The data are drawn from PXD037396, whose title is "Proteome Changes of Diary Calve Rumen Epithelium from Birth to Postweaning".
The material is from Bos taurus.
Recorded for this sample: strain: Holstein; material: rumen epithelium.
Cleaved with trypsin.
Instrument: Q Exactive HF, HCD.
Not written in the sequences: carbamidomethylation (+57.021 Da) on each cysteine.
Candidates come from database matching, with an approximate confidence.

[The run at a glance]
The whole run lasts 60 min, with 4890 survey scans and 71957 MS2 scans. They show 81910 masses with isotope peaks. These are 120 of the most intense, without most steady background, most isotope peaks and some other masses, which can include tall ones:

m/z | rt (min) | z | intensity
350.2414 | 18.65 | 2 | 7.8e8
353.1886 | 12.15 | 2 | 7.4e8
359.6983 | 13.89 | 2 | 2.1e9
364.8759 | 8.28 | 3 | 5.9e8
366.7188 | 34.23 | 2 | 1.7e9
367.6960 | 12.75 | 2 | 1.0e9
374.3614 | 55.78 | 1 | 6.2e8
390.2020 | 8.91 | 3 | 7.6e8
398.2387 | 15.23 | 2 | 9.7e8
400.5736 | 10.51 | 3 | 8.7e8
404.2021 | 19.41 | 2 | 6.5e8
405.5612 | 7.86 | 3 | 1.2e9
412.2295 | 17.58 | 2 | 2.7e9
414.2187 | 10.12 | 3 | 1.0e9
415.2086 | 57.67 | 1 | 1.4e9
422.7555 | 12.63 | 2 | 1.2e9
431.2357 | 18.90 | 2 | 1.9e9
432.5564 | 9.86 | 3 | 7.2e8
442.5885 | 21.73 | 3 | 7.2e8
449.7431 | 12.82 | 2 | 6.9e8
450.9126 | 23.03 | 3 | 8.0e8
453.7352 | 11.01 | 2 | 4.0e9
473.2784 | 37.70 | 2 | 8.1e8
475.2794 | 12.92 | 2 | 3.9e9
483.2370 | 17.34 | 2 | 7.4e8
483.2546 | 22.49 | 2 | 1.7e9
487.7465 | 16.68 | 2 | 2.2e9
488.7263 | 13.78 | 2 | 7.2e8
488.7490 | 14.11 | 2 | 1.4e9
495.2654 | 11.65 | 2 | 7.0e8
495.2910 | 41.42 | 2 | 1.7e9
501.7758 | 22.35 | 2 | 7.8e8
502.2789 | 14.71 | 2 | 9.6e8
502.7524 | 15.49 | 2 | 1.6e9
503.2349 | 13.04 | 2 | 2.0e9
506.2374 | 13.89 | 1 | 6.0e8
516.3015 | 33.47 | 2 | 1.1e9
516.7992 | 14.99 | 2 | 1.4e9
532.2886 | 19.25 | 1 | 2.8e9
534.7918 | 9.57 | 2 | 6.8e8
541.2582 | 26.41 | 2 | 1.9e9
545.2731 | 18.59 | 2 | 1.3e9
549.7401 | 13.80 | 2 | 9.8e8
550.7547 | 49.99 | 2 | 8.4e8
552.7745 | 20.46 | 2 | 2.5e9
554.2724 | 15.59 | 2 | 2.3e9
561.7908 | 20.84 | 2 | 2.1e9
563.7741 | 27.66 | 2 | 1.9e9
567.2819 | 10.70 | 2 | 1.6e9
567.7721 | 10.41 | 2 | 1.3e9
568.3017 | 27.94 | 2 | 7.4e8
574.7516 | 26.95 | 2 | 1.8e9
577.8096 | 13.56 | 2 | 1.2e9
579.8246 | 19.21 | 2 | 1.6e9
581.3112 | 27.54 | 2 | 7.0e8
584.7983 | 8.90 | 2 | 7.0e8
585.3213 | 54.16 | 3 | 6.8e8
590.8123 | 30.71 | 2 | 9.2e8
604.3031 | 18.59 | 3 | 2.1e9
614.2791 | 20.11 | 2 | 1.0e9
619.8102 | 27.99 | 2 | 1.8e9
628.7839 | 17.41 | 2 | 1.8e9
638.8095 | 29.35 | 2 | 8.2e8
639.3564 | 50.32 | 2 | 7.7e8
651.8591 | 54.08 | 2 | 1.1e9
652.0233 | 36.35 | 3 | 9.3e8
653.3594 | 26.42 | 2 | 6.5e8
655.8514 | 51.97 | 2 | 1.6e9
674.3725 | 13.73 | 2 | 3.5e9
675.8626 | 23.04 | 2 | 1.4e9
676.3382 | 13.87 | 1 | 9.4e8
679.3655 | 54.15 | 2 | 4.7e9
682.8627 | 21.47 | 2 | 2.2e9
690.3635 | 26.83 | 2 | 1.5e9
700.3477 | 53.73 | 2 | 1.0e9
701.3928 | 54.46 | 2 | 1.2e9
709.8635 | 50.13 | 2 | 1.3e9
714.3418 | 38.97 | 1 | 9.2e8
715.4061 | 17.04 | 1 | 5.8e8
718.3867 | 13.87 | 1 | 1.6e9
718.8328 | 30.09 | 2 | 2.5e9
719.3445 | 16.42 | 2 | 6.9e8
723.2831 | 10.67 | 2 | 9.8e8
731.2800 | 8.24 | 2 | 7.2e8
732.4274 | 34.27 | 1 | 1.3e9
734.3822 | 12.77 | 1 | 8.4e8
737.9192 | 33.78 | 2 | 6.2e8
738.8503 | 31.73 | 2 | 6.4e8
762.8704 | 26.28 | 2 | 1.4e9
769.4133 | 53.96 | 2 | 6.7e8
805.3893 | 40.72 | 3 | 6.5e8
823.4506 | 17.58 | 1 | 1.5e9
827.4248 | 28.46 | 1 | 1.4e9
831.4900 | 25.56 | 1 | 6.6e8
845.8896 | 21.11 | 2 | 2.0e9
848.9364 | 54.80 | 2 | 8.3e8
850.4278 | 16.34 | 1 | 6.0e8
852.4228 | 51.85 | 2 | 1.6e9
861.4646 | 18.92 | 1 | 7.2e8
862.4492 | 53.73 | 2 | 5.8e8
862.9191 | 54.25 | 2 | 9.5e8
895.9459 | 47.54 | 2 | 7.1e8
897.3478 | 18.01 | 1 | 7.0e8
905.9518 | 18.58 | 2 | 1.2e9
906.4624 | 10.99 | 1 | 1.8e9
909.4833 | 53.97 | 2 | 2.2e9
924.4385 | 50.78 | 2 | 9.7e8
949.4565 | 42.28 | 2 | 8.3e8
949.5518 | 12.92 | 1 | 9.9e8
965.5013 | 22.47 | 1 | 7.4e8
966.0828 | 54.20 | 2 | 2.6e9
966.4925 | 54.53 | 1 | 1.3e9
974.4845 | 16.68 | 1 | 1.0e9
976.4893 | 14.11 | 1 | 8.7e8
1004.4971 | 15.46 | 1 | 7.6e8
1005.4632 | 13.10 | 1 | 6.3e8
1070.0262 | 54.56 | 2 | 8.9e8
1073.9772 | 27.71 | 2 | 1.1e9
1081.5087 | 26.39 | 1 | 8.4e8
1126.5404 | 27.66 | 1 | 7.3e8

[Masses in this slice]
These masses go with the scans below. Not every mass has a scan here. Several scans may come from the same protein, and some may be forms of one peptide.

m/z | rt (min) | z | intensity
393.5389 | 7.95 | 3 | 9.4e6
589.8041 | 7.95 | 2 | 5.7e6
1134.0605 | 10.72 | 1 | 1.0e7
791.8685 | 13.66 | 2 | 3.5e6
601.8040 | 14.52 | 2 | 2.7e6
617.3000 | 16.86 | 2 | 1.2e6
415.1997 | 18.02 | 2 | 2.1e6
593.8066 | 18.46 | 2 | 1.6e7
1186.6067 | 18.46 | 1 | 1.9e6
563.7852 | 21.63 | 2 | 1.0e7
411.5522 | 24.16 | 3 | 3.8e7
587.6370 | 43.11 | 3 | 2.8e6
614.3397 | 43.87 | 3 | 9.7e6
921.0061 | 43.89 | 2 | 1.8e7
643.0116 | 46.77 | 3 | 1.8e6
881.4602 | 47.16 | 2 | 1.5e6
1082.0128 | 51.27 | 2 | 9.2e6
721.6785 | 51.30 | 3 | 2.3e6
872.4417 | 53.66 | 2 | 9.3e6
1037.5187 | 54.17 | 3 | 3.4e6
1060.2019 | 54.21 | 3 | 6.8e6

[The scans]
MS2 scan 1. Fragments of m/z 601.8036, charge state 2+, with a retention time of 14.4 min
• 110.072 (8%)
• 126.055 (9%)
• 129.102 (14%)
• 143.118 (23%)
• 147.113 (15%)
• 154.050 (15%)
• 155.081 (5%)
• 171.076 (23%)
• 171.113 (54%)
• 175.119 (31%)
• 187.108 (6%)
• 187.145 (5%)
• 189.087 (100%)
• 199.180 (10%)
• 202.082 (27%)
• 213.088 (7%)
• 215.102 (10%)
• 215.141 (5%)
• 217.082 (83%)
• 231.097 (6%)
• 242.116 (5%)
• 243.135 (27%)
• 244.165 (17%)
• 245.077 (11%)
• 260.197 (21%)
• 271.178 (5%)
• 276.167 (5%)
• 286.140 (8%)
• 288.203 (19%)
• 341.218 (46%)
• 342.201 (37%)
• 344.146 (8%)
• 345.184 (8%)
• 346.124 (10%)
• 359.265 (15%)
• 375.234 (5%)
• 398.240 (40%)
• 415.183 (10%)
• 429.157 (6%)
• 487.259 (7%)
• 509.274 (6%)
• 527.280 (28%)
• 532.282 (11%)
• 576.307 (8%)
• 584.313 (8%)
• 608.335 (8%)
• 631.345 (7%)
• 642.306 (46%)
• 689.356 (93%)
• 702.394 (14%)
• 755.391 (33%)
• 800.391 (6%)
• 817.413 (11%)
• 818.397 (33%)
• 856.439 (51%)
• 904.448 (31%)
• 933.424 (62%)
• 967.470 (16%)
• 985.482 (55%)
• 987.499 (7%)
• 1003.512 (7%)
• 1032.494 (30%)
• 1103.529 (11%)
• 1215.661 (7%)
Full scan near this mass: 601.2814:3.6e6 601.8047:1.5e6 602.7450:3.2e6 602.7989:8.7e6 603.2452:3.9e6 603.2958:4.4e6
Fragment annotation: 175.119 is y1 | 375.234 is y3 | 576.307 is y6 | 689.356 is y7 | 345.184 is y7++ | 818.397 is y8 | 933.424 is y9 | 1032.494 is y10 | 1103.529 is y11 | 171.113 is b2 | 800.391 is y8-H2O | 143.118 is a2 | 202.082 is GSG internal | 286.140 is AVD internal | 344.146 is VDE internal | 415.183 is AVDE internal
Best hit: VAVDEP[Oxidation]GSGLSR 90%
Source protein: Collagen alpha-1(VII) chain (COL7A1, A0AAA9TK71)

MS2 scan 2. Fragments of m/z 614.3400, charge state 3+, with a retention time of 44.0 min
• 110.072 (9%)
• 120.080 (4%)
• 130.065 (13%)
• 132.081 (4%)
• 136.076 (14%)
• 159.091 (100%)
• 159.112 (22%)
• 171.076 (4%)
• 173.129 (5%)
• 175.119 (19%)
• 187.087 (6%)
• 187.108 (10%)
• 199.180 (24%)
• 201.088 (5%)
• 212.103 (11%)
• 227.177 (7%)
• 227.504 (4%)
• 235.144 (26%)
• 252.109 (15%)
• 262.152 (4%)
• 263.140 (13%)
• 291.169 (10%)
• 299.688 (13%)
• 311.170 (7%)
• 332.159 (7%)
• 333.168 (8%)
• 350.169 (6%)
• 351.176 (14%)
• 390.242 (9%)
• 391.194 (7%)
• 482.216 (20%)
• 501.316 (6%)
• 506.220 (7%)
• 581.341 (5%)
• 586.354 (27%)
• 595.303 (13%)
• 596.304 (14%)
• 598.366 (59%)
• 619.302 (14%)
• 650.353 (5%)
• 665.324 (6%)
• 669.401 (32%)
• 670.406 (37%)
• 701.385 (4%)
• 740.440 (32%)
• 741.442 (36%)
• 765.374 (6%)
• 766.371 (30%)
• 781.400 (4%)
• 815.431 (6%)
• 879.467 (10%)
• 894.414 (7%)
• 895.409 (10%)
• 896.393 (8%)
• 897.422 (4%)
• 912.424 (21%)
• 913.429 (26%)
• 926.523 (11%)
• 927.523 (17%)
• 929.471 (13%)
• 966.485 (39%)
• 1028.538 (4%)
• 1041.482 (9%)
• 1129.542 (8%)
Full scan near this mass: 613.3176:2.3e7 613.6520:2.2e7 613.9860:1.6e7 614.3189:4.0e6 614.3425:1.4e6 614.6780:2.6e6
Fragment annotation: 291.169 is y3 | 390.242 is y4 | 586.354 is y6 | 701.385 is y7 | 815.431 is y8 | 929.471 is y9 | 1028.538 is y10 | 227.177 is b2 | 187.108 is y4-NH3++ | 199.180 is a2
Best hit: LITSVAEVVNNDPVVGSK 90%
Source protein: Glycogen phosphorylase, liver form (PYGL, Q0VCM4)
Apparently also in the isolation window: HNVMISTEWAAPNVLR [z=3] - 175.119 is y1 | 252.109 is b2 | 501.316 is y4 | 595.303 is b5 | 598.366 is y5 | 740.440 is y7 | 912.424 is b8 | 926.523 is y8

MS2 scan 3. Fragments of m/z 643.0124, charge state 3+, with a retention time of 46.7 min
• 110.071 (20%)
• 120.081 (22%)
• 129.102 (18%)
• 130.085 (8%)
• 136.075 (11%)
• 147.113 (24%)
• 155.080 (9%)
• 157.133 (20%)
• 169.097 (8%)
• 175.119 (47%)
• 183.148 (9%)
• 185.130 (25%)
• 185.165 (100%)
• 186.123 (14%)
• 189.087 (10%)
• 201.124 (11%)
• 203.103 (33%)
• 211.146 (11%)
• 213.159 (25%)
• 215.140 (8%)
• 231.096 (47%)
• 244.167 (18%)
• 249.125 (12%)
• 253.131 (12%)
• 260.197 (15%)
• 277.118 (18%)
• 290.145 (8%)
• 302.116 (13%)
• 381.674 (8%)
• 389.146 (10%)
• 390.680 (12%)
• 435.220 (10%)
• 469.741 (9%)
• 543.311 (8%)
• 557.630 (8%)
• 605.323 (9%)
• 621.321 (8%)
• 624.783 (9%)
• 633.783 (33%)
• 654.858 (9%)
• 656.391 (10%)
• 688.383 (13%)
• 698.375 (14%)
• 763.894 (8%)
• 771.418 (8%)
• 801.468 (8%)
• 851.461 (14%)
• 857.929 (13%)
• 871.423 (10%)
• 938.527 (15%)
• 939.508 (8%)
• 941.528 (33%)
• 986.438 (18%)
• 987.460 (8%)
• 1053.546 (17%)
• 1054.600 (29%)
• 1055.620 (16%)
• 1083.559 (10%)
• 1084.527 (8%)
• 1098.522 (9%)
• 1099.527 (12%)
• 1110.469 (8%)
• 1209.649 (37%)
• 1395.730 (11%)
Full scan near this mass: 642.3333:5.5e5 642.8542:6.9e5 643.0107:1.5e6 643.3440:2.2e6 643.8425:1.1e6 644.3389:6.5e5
Fragment annotation: 147.113 is y1 | 260.197 is y2 | 688.383 is y6 | 801.468 is y7 | 938.527 is y8 | 1053.546 is y9 | 1209.649 is y11 | 605.323 is y11++ | 654.858 is y12++ | 1395.730 is y13 | 698.375 is y13++ | 763.894 is y14++ | 857.929 is y16++ | 213.159 is b2 | 129.102 is y1-H2O | 130.085 is y1-NH3 | 185.165 is a2 | 110.071 is Imm-H
Best hit: VISTMSVGVDHLALDEIK 99%
Source protein: Glyoxylate reductase/hydroxypyruvate reductase (GRHPR, F1MB84)

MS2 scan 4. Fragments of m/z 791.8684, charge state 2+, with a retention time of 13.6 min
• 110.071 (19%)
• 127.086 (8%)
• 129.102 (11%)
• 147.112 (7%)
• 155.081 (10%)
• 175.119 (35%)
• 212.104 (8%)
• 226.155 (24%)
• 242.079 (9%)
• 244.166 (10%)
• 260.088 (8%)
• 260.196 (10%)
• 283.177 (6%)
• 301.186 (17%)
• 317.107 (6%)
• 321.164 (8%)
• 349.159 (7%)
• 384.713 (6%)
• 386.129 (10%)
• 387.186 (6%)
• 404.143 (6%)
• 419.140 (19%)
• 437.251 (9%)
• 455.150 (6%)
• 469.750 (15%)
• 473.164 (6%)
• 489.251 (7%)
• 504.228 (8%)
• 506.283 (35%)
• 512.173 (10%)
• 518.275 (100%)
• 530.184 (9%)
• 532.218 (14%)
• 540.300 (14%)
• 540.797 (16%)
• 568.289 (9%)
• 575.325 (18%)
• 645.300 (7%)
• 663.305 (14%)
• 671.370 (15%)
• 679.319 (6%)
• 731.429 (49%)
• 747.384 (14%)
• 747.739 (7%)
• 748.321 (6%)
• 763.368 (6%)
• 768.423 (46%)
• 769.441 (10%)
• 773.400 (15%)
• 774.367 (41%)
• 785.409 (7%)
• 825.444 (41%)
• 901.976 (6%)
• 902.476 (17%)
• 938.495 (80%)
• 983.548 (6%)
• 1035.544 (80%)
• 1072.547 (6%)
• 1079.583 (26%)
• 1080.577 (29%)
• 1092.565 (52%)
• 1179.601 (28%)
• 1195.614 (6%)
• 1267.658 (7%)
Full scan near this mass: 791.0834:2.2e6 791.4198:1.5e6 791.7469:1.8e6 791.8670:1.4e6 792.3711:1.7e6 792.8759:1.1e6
Fragment annotation: 147.112 is y1 | 244.166 is y2 | 301.186 is y3 | 671.370 is y7 | 768.423 is y8 | 825.444 is y9 | 938.495 is y10 | 469.750 is y10++ | 1035.544 is y11 | 518.275 is y11++ | 1092.565 is y12 | 1179.601 is y13 | 763.368 is y17++ | 260.088 is b3 | 317.107 is b4 | 404.143 is b5 | 129.102 is y1-H2O | 226.155 is y2-H2O | 283.177 is y3-H2O | 242.079 is b3-H2O | 386.129 is b5-H2O | 473.164 is b6-H2O | 530.184 is b7-H2O | 127.086 is GP-CO internal | 155.081 is GP internal
Best hit: GSDGSSGPP[Oxidation]GPP[Oxidation]GSIGPK 75%
Source protein: Collagen alpha-1(VII) chain (COL7A1, A0AAA9TK71), if the peptide is right

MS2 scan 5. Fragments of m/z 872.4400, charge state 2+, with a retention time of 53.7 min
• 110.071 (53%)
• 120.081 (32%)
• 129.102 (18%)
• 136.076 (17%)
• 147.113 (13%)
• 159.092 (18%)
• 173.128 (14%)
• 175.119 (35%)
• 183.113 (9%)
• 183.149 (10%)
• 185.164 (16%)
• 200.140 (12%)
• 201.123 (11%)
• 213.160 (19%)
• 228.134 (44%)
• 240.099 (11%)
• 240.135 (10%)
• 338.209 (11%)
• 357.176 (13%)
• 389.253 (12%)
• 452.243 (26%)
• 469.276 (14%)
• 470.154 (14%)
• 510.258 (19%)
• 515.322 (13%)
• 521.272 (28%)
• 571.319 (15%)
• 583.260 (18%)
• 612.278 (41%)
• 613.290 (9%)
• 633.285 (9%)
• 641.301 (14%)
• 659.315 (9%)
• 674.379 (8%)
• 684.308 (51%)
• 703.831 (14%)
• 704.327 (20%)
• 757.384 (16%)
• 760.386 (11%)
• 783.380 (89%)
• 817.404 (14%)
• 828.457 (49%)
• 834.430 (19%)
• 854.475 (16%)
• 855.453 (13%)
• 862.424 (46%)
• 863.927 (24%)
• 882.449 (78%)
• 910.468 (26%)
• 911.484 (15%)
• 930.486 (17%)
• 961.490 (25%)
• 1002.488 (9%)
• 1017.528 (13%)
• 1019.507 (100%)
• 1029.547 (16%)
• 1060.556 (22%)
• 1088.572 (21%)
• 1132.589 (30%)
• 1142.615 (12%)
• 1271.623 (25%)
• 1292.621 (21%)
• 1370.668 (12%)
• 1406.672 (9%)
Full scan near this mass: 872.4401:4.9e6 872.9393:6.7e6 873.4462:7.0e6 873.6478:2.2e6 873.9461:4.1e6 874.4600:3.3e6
Fragment annotation: 175.119 is y1 | 583.260 is y4 | 684.308 is y5 | 783.380 is y6 | 882.449 is y7 | 1019.507 is y8 | 510.258 is y8++ | 1132.589 is y9 | 1292.621 is y10 | 1406.672 is y11 | 703.831 is y11++ | 760.386 is y12++ | 338.209 is b3 | 452.243 is b4 | 612.278 is b5 | 862.424 is b7 | 961.490 is b8 | 1060.556 is b9 | 1002.488 is y8-NH3 | 834.430 is a7 | 863.927 is precursor-NH3++ | 173.128 is VT-CO internal | 183.113 is VT-H2O internal | 201.123 is VT internal | 110.071 is Imm-H | 136.076 is Imm-Y | 704.327 is y11++ isotope
Best hit: [Gln->pyro-Glu]-QLLNCLHVVTMYNR 99%
Source protein: Glycogen phosphorylase, liver form (PYGL, Q0VCM4)
Apparently also in the isolation window: NLEWIAGGTWTPSALK [z=2] - 147.113 is y1 | 228.134 is b2 | 357.176 is b3 | 515.322 is y5 | 1017.528 is y10 | 1088.572 is y11

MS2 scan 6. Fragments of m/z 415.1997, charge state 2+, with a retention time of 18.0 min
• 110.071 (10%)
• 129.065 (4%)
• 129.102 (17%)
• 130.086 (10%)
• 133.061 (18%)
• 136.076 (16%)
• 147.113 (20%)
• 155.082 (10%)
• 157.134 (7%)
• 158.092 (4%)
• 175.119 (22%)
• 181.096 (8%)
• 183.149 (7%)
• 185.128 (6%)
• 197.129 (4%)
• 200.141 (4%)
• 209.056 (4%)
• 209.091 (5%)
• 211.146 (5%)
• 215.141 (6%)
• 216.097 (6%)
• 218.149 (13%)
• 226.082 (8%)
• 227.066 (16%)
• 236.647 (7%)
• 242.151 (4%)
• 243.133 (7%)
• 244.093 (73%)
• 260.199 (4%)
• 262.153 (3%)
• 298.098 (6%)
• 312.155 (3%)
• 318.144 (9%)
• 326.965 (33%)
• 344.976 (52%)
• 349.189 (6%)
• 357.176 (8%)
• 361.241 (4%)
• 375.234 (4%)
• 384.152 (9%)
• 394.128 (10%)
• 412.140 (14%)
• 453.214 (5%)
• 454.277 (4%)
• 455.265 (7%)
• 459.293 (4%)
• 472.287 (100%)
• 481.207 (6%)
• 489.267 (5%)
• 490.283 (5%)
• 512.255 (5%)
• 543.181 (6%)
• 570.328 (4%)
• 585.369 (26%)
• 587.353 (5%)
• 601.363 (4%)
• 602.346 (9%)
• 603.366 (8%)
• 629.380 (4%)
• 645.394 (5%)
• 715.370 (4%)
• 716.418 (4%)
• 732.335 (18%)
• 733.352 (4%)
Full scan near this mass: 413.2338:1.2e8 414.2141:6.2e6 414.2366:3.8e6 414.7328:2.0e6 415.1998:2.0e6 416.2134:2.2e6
Fragment annotation: 147.113 is y1 | 218.149 is y2 | 349.189 is y3 | 512.255 is y4 | 732.335 is y6 | 155.082 is b2 | 318.144 is b3 | 481.207 is b4 | 129.102 is y1-H2O | 130.086 is y1-NH3 | 200.141 is y2-H2O | 453.214 is a4 | 136.076 is Imm-Y
Best hit: PGYYMAK 99%
Source protein: Glycogen phosphorylase, liver form (PYGL, Q0VCM4)

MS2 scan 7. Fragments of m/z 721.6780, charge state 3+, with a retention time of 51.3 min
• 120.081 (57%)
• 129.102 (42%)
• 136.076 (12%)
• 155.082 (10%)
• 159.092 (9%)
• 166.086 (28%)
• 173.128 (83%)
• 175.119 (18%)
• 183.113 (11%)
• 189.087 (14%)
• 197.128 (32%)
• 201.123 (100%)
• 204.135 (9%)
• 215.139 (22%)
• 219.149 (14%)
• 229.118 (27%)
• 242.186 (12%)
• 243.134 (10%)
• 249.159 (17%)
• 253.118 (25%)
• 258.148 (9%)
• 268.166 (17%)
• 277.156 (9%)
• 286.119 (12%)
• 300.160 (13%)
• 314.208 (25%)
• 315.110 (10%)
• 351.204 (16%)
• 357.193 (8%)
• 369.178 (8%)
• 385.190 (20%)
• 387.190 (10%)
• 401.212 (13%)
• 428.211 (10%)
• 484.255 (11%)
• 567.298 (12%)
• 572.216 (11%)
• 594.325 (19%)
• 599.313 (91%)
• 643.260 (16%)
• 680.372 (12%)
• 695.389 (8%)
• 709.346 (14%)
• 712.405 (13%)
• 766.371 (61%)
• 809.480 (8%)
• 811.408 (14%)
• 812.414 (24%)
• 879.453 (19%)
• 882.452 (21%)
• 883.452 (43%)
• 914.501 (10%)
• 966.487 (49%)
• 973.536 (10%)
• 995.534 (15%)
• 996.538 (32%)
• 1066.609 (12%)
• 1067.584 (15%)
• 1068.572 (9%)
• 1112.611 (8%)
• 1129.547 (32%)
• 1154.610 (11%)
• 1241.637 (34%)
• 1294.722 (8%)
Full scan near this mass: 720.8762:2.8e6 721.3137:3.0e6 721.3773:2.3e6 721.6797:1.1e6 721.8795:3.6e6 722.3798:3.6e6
Fragment annotation: 175.119 is y1 | 401.212 is y3 | 599.313 is y5 | 300.160 is y5++ | 712.405 is y6 | 243.134 is b2 | 484.255 is y4-H2O | 215.139 is a2 | 314.208 is a3 | 120.081 is Imm-F | 159.092 is Imm-W
Best hit: EIVETWEESSGGFLPTPER 90%
Source protein: Collagen alpha-1(VII) chain (COL7A1, A0AAA9TK71)

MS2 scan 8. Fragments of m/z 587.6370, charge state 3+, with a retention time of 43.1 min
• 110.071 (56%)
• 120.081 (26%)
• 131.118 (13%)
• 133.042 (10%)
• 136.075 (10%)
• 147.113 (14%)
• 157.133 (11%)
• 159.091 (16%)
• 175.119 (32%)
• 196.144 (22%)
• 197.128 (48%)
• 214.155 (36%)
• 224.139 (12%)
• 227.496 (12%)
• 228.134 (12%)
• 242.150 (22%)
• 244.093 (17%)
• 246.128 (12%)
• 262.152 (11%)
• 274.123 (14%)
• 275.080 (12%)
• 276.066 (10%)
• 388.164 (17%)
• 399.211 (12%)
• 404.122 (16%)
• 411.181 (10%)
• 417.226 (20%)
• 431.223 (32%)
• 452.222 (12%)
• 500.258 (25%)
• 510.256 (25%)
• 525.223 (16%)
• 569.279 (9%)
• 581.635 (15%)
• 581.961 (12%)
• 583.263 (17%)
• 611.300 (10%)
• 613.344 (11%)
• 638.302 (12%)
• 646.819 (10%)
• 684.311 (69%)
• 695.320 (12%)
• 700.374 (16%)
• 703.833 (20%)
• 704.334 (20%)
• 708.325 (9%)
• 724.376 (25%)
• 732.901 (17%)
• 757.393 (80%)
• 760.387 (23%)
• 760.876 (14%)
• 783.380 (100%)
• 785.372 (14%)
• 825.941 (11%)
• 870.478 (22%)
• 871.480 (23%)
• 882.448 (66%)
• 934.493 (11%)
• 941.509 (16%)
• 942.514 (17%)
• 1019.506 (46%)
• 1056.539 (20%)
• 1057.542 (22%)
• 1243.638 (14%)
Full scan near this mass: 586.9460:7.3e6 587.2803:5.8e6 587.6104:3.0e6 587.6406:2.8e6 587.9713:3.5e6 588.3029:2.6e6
Compared with scan 5, this peptide measures about 17.02 Da heavier. Shared peaks include that scan's y1, y4, y5, y6, y7, y8, y8++ and y11++.
Fragment annotation: 175.119 is y1 | 452.222 is y3 | 583.263 is y4 | 684.311 is y5 | 783.380 is y6 | 882.448 is y7 | 1019.506 is y8 | 510.256 is y8++ | 646.819 is y10++ | 703.833 is y11++ | 242.150 is b2 | 638.302 is y10-NH3++ | 695.320 is y11-NH3++ | 224.139 is b2-H2O | 611.300 is b5-H2O | 724.376 is b6-H2O | 431.223 is b7-H2O++ | 785.372 is b13-NH3++ | 214.155 is a2 | 581.635 is precursor-H2O+++ | 581.961 is precursor-NH3+++ | 228.134 is LN internal | 246.128 is CL-CO internal | 274.123 is CL internal | 275.080 is NC internal | 388.164 is LNC internal | 411.181 is CLH internal | 525.223 is NCLH internal | 110.071 is Imm-H | 133.042 is Imm-C(cam) | 136.075 is Imm-Y | 704.334 is y11++ isotope
Best hit: QLLNCLHVVTMYNR 99%
Source protein: Glycogen phosphorylase, liver form (PYGL, Q0VCM4)

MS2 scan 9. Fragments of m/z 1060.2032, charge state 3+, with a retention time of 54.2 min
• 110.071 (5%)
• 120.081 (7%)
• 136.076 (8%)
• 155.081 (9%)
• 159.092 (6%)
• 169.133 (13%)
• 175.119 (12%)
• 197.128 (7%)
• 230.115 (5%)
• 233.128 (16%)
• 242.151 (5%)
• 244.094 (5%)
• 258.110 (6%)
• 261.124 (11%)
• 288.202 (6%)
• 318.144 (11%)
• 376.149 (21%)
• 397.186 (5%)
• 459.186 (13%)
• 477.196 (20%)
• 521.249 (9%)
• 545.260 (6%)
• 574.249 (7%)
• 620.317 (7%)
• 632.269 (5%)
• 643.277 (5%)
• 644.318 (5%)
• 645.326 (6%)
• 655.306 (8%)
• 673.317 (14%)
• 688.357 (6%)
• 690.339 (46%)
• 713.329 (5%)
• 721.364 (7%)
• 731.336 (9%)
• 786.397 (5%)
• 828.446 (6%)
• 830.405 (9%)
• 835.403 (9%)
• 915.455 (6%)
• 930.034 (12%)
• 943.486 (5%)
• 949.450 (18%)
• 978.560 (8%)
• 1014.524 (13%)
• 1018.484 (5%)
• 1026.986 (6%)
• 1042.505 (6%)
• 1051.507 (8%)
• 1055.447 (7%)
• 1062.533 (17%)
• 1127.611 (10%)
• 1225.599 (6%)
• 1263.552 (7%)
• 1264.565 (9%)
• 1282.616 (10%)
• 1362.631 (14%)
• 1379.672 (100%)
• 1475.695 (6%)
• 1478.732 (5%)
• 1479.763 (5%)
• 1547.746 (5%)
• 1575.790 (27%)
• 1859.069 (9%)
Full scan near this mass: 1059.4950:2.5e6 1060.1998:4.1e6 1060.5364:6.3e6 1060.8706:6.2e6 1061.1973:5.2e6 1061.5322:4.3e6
Fragment annotation: 175.119 is y1 | 521.249 is y4 | 620.317 is y5 | 721.364 is y6 | 835.403 is y7 | 949.450 is y8 | 1062.533 is y9 | 1225.599 is y10 | 1282.616 is y11 | 1379.672 is y12 | 690.339 is y12++ | 1478.732 is y13 | 1575.790 is y14 | 632.269 is b5 | 731.336 is b6 | 830.405 is b7 | 943.486 is b8 | 1014.524 is b9 | 1127.611 is b10 | 713.329 is b6-H2O | 155.081 is PG internal | 169.133 is PV-CO internal | 197.128 is PV internal | 230.115 is TQ internal | 233.128 is PY-CO internal | 261.124 is PY internal | 318.144 is PGY internal | 376.149 is PYD internal | 477.196 is PYDT internal | 574.249 is PYDTP internal | 673.317 is PYDTPV internal | 136.076 is Imm-Y | 159.092 is Imm-W
Best hit: WTDTQVVLALPYDTPVPGYLNNTVNTMR 99%
Source protein: Glycogen phosphorylase, liver form (PYGL, Q0VCM4)

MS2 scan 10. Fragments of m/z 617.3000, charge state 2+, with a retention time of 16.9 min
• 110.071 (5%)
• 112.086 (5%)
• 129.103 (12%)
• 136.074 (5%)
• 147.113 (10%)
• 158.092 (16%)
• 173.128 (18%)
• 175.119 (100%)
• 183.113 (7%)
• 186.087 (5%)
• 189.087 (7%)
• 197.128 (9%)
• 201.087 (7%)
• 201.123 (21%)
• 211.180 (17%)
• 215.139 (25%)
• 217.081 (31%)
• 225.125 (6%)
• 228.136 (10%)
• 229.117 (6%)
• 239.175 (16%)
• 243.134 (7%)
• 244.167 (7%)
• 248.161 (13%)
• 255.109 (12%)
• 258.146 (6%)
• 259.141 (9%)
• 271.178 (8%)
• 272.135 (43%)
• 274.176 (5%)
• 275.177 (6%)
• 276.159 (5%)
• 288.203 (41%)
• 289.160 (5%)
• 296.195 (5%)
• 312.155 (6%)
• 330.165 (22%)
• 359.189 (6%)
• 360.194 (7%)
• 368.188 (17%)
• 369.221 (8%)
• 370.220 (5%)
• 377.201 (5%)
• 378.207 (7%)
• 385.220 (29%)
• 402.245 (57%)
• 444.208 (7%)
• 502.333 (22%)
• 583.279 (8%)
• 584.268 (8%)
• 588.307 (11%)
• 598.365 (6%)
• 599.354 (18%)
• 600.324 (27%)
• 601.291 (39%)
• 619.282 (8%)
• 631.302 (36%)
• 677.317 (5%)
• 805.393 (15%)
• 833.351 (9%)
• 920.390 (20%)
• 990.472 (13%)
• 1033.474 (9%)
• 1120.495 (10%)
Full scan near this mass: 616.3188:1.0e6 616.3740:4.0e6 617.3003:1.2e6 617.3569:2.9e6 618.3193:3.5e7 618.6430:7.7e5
Fragment annotation: 147.113 is y1 | 631.302 is y7 | 833.351 is y9 | 920.390 is y10 | 1033.474 is y11 | 1120.495 is y12 | 201.123 is b2 | 129.103 is y1-H2O | 183.113 is b2-H2O | 296.195 is b3-H2O | 173.128 is a2
Best hit: ISLSSDPSGGAN[Deamidated]K 90%
Source protein: Glycogen phosphorylase, liver form (PYGL, Q0VCM4)

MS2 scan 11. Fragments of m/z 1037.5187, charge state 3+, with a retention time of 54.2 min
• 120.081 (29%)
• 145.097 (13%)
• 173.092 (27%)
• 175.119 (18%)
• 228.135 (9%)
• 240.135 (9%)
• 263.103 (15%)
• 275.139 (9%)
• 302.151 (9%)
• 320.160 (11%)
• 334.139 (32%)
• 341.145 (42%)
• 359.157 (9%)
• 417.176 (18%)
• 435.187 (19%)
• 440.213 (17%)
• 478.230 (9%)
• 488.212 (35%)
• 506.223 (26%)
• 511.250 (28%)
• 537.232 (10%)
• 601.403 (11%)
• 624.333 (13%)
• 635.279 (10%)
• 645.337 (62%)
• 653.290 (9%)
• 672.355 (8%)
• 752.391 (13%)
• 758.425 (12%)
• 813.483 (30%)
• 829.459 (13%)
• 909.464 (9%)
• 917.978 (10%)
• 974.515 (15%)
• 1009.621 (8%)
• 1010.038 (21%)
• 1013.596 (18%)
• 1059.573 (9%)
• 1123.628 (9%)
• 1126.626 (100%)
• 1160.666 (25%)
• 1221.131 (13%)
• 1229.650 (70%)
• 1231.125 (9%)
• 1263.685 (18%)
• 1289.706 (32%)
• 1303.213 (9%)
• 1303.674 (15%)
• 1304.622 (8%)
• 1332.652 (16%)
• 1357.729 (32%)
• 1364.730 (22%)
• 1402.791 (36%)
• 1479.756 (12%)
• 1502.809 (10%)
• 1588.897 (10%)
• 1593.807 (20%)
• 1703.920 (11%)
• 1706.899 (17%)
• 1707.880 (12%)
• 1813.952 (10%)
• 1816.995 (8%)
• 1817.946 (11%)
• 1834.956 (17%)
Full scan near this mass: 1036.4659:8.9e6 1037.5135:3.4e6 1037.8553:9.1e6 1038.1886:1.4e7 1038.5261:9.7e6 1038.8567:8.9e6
Fragment annotation: 175.119 is y1 | 645.337 is y5 | 758.425 is y6 | 829.459 is y7 | 1126.626 is y10 | 1263.685 is y11 | 1364.730 is y12 | 1479.756 is y13 | 1593.807 is y14 | 1706.899 is y15 | 1834.956 is y16 | 917.978 is y16++ | 974.515 is y17++ | 1010.038 is y18++ | 1059.573 is y19++ | 1229.650 is y22++ | 173.092 is b2 | 320.160 is b3 | 435.187 is b4 | 506.223 is b5 | 653.290 is b6 | 909.464 is y16-NH3++ | 1221.131 is y22-NH3++ | 302.151 is b3-H2O | 417.176 is b4-H2O | 488.212 is b5-H2O | 635.279 is b6-H2O | 145.097 is a2 | 478.230 is a5 | 228.135 is QV internal | 263.103 is FD internal | 334.139 is AFD internal | 341.145 is PDQ internal | 440.213 is PDQV internal | 511.250 is PDQVA internal | 624.333 is PDQVAI internal | 120.081 is Imm-F
Best hit: TAFDAFPDQVAIQLNDTHPSLAIPELMR 99%
Source protein: Glycogen phosphorylase, liver form (PYGL, Q0VCM4)

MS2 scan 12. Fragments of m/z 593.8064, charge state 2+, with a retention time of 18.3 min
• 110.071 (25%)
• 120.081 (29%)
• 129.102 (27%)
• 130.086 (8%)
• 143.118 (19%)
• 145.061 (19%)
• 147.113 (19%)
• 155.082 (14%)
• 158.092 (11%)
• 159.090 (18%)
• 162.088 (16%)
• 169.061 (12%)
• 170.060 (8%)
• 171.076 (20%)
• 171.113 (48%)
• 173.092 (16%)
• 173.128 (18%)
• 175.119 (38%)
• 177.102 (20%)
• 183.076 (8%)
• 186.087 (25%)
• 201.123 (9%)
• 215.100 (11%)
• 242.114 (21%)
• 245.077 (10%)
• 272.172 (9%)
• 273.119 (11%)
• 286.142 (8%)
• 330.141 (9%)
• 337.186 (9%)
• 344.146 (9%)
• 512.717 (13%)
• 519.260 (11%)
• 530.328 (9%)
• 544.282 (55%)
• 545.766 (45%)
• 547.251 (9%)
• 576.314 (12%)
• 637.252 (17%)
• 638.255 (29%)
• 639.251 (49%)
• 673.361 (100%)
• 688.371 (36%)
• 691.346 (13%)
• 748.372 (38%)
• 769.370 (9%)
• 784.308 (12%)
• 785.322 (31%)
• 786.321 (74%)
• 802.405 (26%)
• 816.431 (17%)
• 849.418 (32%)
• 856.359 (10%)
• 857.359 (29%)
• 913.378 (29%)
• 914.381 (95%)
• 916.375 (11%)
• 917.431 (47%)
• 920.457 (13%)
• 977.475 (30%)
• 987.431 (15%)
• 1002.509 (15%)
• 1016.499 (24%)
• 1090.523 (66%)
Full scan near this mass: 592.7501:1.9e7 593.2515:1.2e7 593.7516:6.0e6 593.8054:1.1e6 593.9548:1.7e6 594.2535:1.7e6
Against scan 1, this peptide measures about 15.99 Da lighter. The peaks in common include that scan's b2, y1 and y6. Moved by the same mass, divided by the ion's charge: that scan's y7 to 673.361, y7++ to 337.186, y8 to 802.405, y9 to 917.431, y10 to 1016.499.
Fragment annotation: 175.119 is y1 | 576.314 is y6 | 673.361 is y7 | 337.186 is y7++ | 802.405 is y8 | 917.431 is y9 | 1016.499 is y10 | 171.113 is b2 | 158.092 is y1-NH3 | 143.118 is a2 | 242.114 is PGS internal | 286.142 is AVD internal | 344.146 is VDE internal
Best hit: VAVDEPGSGLSR 99%
Source protein: Collagen alpha-1(VII) chain (COL7A1, A0AAA9TK71)

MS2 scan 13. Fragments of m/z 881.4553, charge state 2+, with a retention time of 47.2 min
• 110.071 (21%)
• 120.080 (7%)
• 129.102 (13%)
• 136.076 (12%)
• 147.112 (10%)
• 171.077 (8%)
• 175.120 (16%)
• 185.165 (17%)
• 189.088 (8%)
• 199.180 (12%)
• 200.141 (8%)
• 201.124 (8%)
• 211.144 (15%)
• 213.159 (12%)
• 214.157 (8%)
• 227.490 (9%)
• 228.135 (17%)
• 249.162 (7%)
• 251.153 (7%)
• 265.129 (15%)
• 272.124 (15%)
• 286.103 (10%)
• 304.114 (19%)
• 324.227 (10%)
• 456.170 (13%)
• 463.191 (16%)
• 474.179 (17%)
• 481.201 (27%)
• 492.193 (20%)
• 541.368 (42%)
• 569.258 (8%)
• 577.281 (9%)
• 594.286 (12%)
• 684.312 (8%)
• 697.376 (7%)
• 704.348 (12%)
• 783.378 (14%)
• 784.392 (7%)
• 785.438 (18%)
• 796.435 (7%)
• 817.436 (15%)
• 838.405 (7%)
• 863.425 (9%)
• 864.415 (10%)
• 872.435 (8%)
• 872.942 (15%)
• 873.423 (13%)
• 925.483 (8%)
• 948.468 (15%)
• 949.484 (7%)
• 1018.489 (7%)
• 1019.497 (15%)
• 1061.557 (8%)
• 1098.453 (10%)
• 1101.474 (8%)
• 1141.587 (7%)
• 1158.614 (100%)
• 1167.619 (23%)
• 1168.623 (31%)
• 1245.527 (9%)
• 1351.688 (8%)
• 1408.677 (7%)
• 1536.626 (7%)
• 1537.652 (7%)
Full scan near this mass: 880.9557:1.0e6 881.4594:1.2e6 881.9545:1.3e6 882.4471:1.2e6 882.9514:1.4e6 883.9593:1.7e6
Fragment annotation: 175.120 is y1 | 684.312 is y5 | 783.378 is y6 | 1019.497 is y8 | 214.157 is a2 | 872.435 is precursor-NH3++ | 110.071 is Imm-H | 136.076 is Imm-Y | 872.942 is precursor-NH3++ isotope
Best hit: QLLNCLHVVTMYNR at M+1 55%
Source protein: Glycogen phosphorylase, liver form (PYGL, Q0VCM4), if the peptide is right

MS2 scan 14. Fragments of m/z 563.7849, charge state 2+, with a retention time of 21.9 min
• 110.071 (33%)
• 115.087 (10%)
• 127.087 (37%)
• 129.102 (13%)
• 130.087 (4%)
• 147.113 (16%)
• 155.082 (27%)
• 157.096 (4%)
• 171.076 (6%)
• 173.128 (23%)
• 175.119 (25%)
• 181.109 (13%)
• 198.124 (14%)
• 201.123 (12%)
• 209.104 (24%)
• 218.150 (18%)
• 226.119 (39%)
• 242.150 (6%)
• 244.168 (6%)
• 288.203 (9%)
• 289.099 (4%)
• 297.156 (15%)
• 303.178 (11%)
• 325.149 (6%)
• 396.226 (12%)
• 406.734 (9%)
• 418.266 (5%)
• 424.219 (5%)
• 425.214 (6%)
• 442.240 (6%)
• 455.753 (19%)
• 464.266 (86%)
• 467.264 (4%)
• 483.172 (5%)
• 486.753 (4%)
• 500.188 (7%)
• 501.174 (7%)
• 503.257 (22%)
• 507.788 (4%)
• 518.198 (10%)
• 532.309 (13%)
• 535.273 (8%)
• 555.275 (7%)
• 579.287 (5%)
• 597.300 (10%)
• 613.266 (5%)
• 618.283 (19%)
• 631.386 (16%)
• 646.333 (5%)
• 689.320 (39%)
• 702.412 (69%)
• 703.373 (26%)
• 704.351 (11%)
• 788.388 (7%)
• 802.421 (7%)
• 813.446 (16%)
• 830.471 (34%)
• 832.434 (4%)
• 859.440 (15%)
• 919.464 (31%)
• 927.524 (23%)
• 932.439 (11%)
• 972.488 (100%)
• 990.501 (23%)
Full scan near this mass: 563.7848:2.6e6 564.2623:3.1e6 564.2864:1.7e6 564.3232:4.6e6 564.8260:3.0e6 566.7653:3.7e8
Fragment annotation: 175.119 is y1 | 442.240 is y4 | 646.333 is y6 | 802.421 is y8 | 859.440 is y9 | 972.488 is y10 | 486.753 is y10++ | 535.273 is y11++ | 155.082 is b2 | 325.149 is b4 | 424.219 is b5 | 425.214 is y4-NH3 | 127.087 is a2 | 297.156 is a4 | 396.226 is a5 | 555.275 is precursor-NH3++
Best hit: GPP[Oxidation]GVGGFP[Oxidation]GPR 70%
Source protein: Collagen alpha-1(VII) chain (COL7A1, A0AAA9TK71), if the peptide is right

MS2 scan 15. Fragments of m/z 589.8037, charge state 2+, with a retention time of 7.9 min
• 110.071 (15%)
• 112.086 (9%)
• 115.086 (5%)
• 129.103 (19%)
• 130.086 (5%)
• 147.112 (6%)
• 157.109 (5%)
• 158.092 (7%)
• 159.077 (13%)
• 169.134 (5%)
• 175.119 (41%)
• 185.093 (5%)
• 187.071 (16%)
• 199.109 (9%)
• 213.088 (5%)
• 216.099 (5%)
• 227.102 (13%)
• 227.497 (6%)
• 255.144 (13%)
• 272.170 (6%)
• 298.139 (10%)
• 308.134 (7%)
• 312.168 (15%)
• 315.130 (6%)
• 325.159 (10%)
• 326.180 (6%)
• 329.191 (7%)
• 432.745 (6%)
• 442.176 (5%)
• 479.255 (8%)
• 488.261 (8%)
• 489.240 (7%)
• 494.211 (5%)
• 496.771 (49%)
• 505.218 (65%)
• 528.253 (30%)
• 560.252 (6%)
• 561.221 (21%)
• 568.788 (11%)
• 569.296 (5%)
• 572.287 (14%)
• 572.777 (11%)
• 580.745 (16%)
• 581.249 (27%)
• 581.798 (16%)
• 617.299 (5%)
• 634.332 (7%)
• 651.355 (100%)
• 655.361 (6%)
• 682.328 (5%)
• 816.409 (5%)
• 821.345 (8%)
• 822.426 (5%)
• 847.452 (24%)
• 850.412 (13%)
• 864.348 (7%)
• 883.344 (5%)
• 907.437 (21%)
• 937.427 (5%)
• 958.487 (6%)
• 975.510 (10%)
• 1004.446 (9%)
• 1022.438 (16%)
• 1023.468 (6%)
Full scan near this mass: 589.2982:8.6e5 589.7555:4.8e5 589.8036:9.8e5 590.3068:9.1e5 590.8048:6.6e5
Fragment annotation: 175.119 is y1 | 272.170 is y2 | 329.191 is y3 | 651.355 is y7 | 326.180 is y7++ | 432.745 is y9++ | 496.771 is y10++ | 187.071 is b2 | 315.130 is b3 | 528.253 is b5 | 682.328 is b7 | 850.412 is b9 | 907.437 is b10 | 157.109 is y1-H2O | 158.092 is y1-NH3 | 255.144 is y2-NH3 | 312.168 is y3-NH3 | 634.332 is y7-NH3 | 847.452 is y9-NH3 | 975.510 is y10-NH3 | 488.261 is y10-NH3++ | 159.077 is a2 | 822.426 is a9 | 112.086 is Imm-R-NH3
Best hit: GEQGRPGPAGPR 99%
Source protein: Collagen alpha-1(VII) chain (COL7A1, A0AAA9TK71)

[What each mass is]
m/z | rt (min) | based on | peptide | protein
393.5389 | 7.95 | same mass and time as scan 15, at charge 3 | GEQGRPGPAGPR | COL7A1
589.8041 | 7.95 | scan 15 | GEQGRPGPAGPR | COL7A1
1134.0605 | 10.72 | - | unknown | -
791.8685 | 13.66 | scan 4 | GSDGSSGPP[Oxidation]GPP[Oxidation]GSIGPK (uncertain) | COL7A1, if the peptide is right
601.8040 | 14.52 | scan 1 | VAVDEP[Oxidation]GSGLSR | COL7A1
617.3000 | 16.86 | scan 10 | ISLSSDPSGGAN[Deamidated]K | PYGL
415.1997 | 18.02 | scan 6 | PGYYMAK | PYGL
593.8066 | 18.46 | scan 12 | VAVDEPGSGLSR | COL7A1
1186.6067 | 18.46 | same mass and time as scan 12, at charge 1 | VAVDEPGSGLSR | COL7A1
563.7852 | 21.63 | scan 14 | GPP[Oxidation]GVGGFP[Oxidation]GPR (uncertain) | COL7A1, if the peptide is right
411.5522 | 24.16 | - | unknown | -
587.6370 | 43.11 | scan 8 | QLLNCLHVVTMYNR | PYGL
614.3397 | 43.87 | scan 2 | LITSVAEVVNNDPVVGSK | PYGL
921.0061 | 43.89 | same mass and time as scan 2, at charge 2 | LITSVAEVVNNDPVVGSK | PYGL
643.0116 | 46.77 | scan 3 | VISTMSVGVDHLALDEIK | GRHPR
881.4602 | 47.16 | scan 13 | QLLNCLHVVTMYNR at M+1 (uncertain) | PYGL, if the peptide is right
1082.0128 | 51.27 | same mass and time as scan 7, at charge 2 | EIVETWEESSGGFLPTPER | COL7A1
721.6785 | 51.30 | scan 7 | EIVETWEESSGGFLPTPER | COL7A1
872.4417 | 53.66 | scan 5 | [Gln->pyro-Glu]-QLLNCLHVVTMYNR | PYGL
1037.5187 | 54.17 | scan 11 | TAFDAFPDQVAIQLNDTHPSLAIPELMR | PYGL
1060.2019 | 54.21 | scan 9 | WTDTQVVLALPYDTPVPGYLNNTVNTMR | PYGL

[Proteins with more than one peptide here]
- Scans 1, 7, 12 and 15: 3 peptides of Collagen alpha-1(VII) chain (COL7A1, A0AAA9TK71). These scans cover residues 1948-1966, 2081-2092 and 2753-2764 of its 2930 residues. Scans 4 and 14 may belong here too.
- Scans 2, 5, 6, 8, 9, 10 and 11: 6 peptides of Glycogen phosphorylase, liver form (PYGL, Q0VCM4). These scans cover residues 216-243, 325-352, 577-590, 612-618, 623-640 and 835-847 of its 851 residues. Scan 13 may belong here too.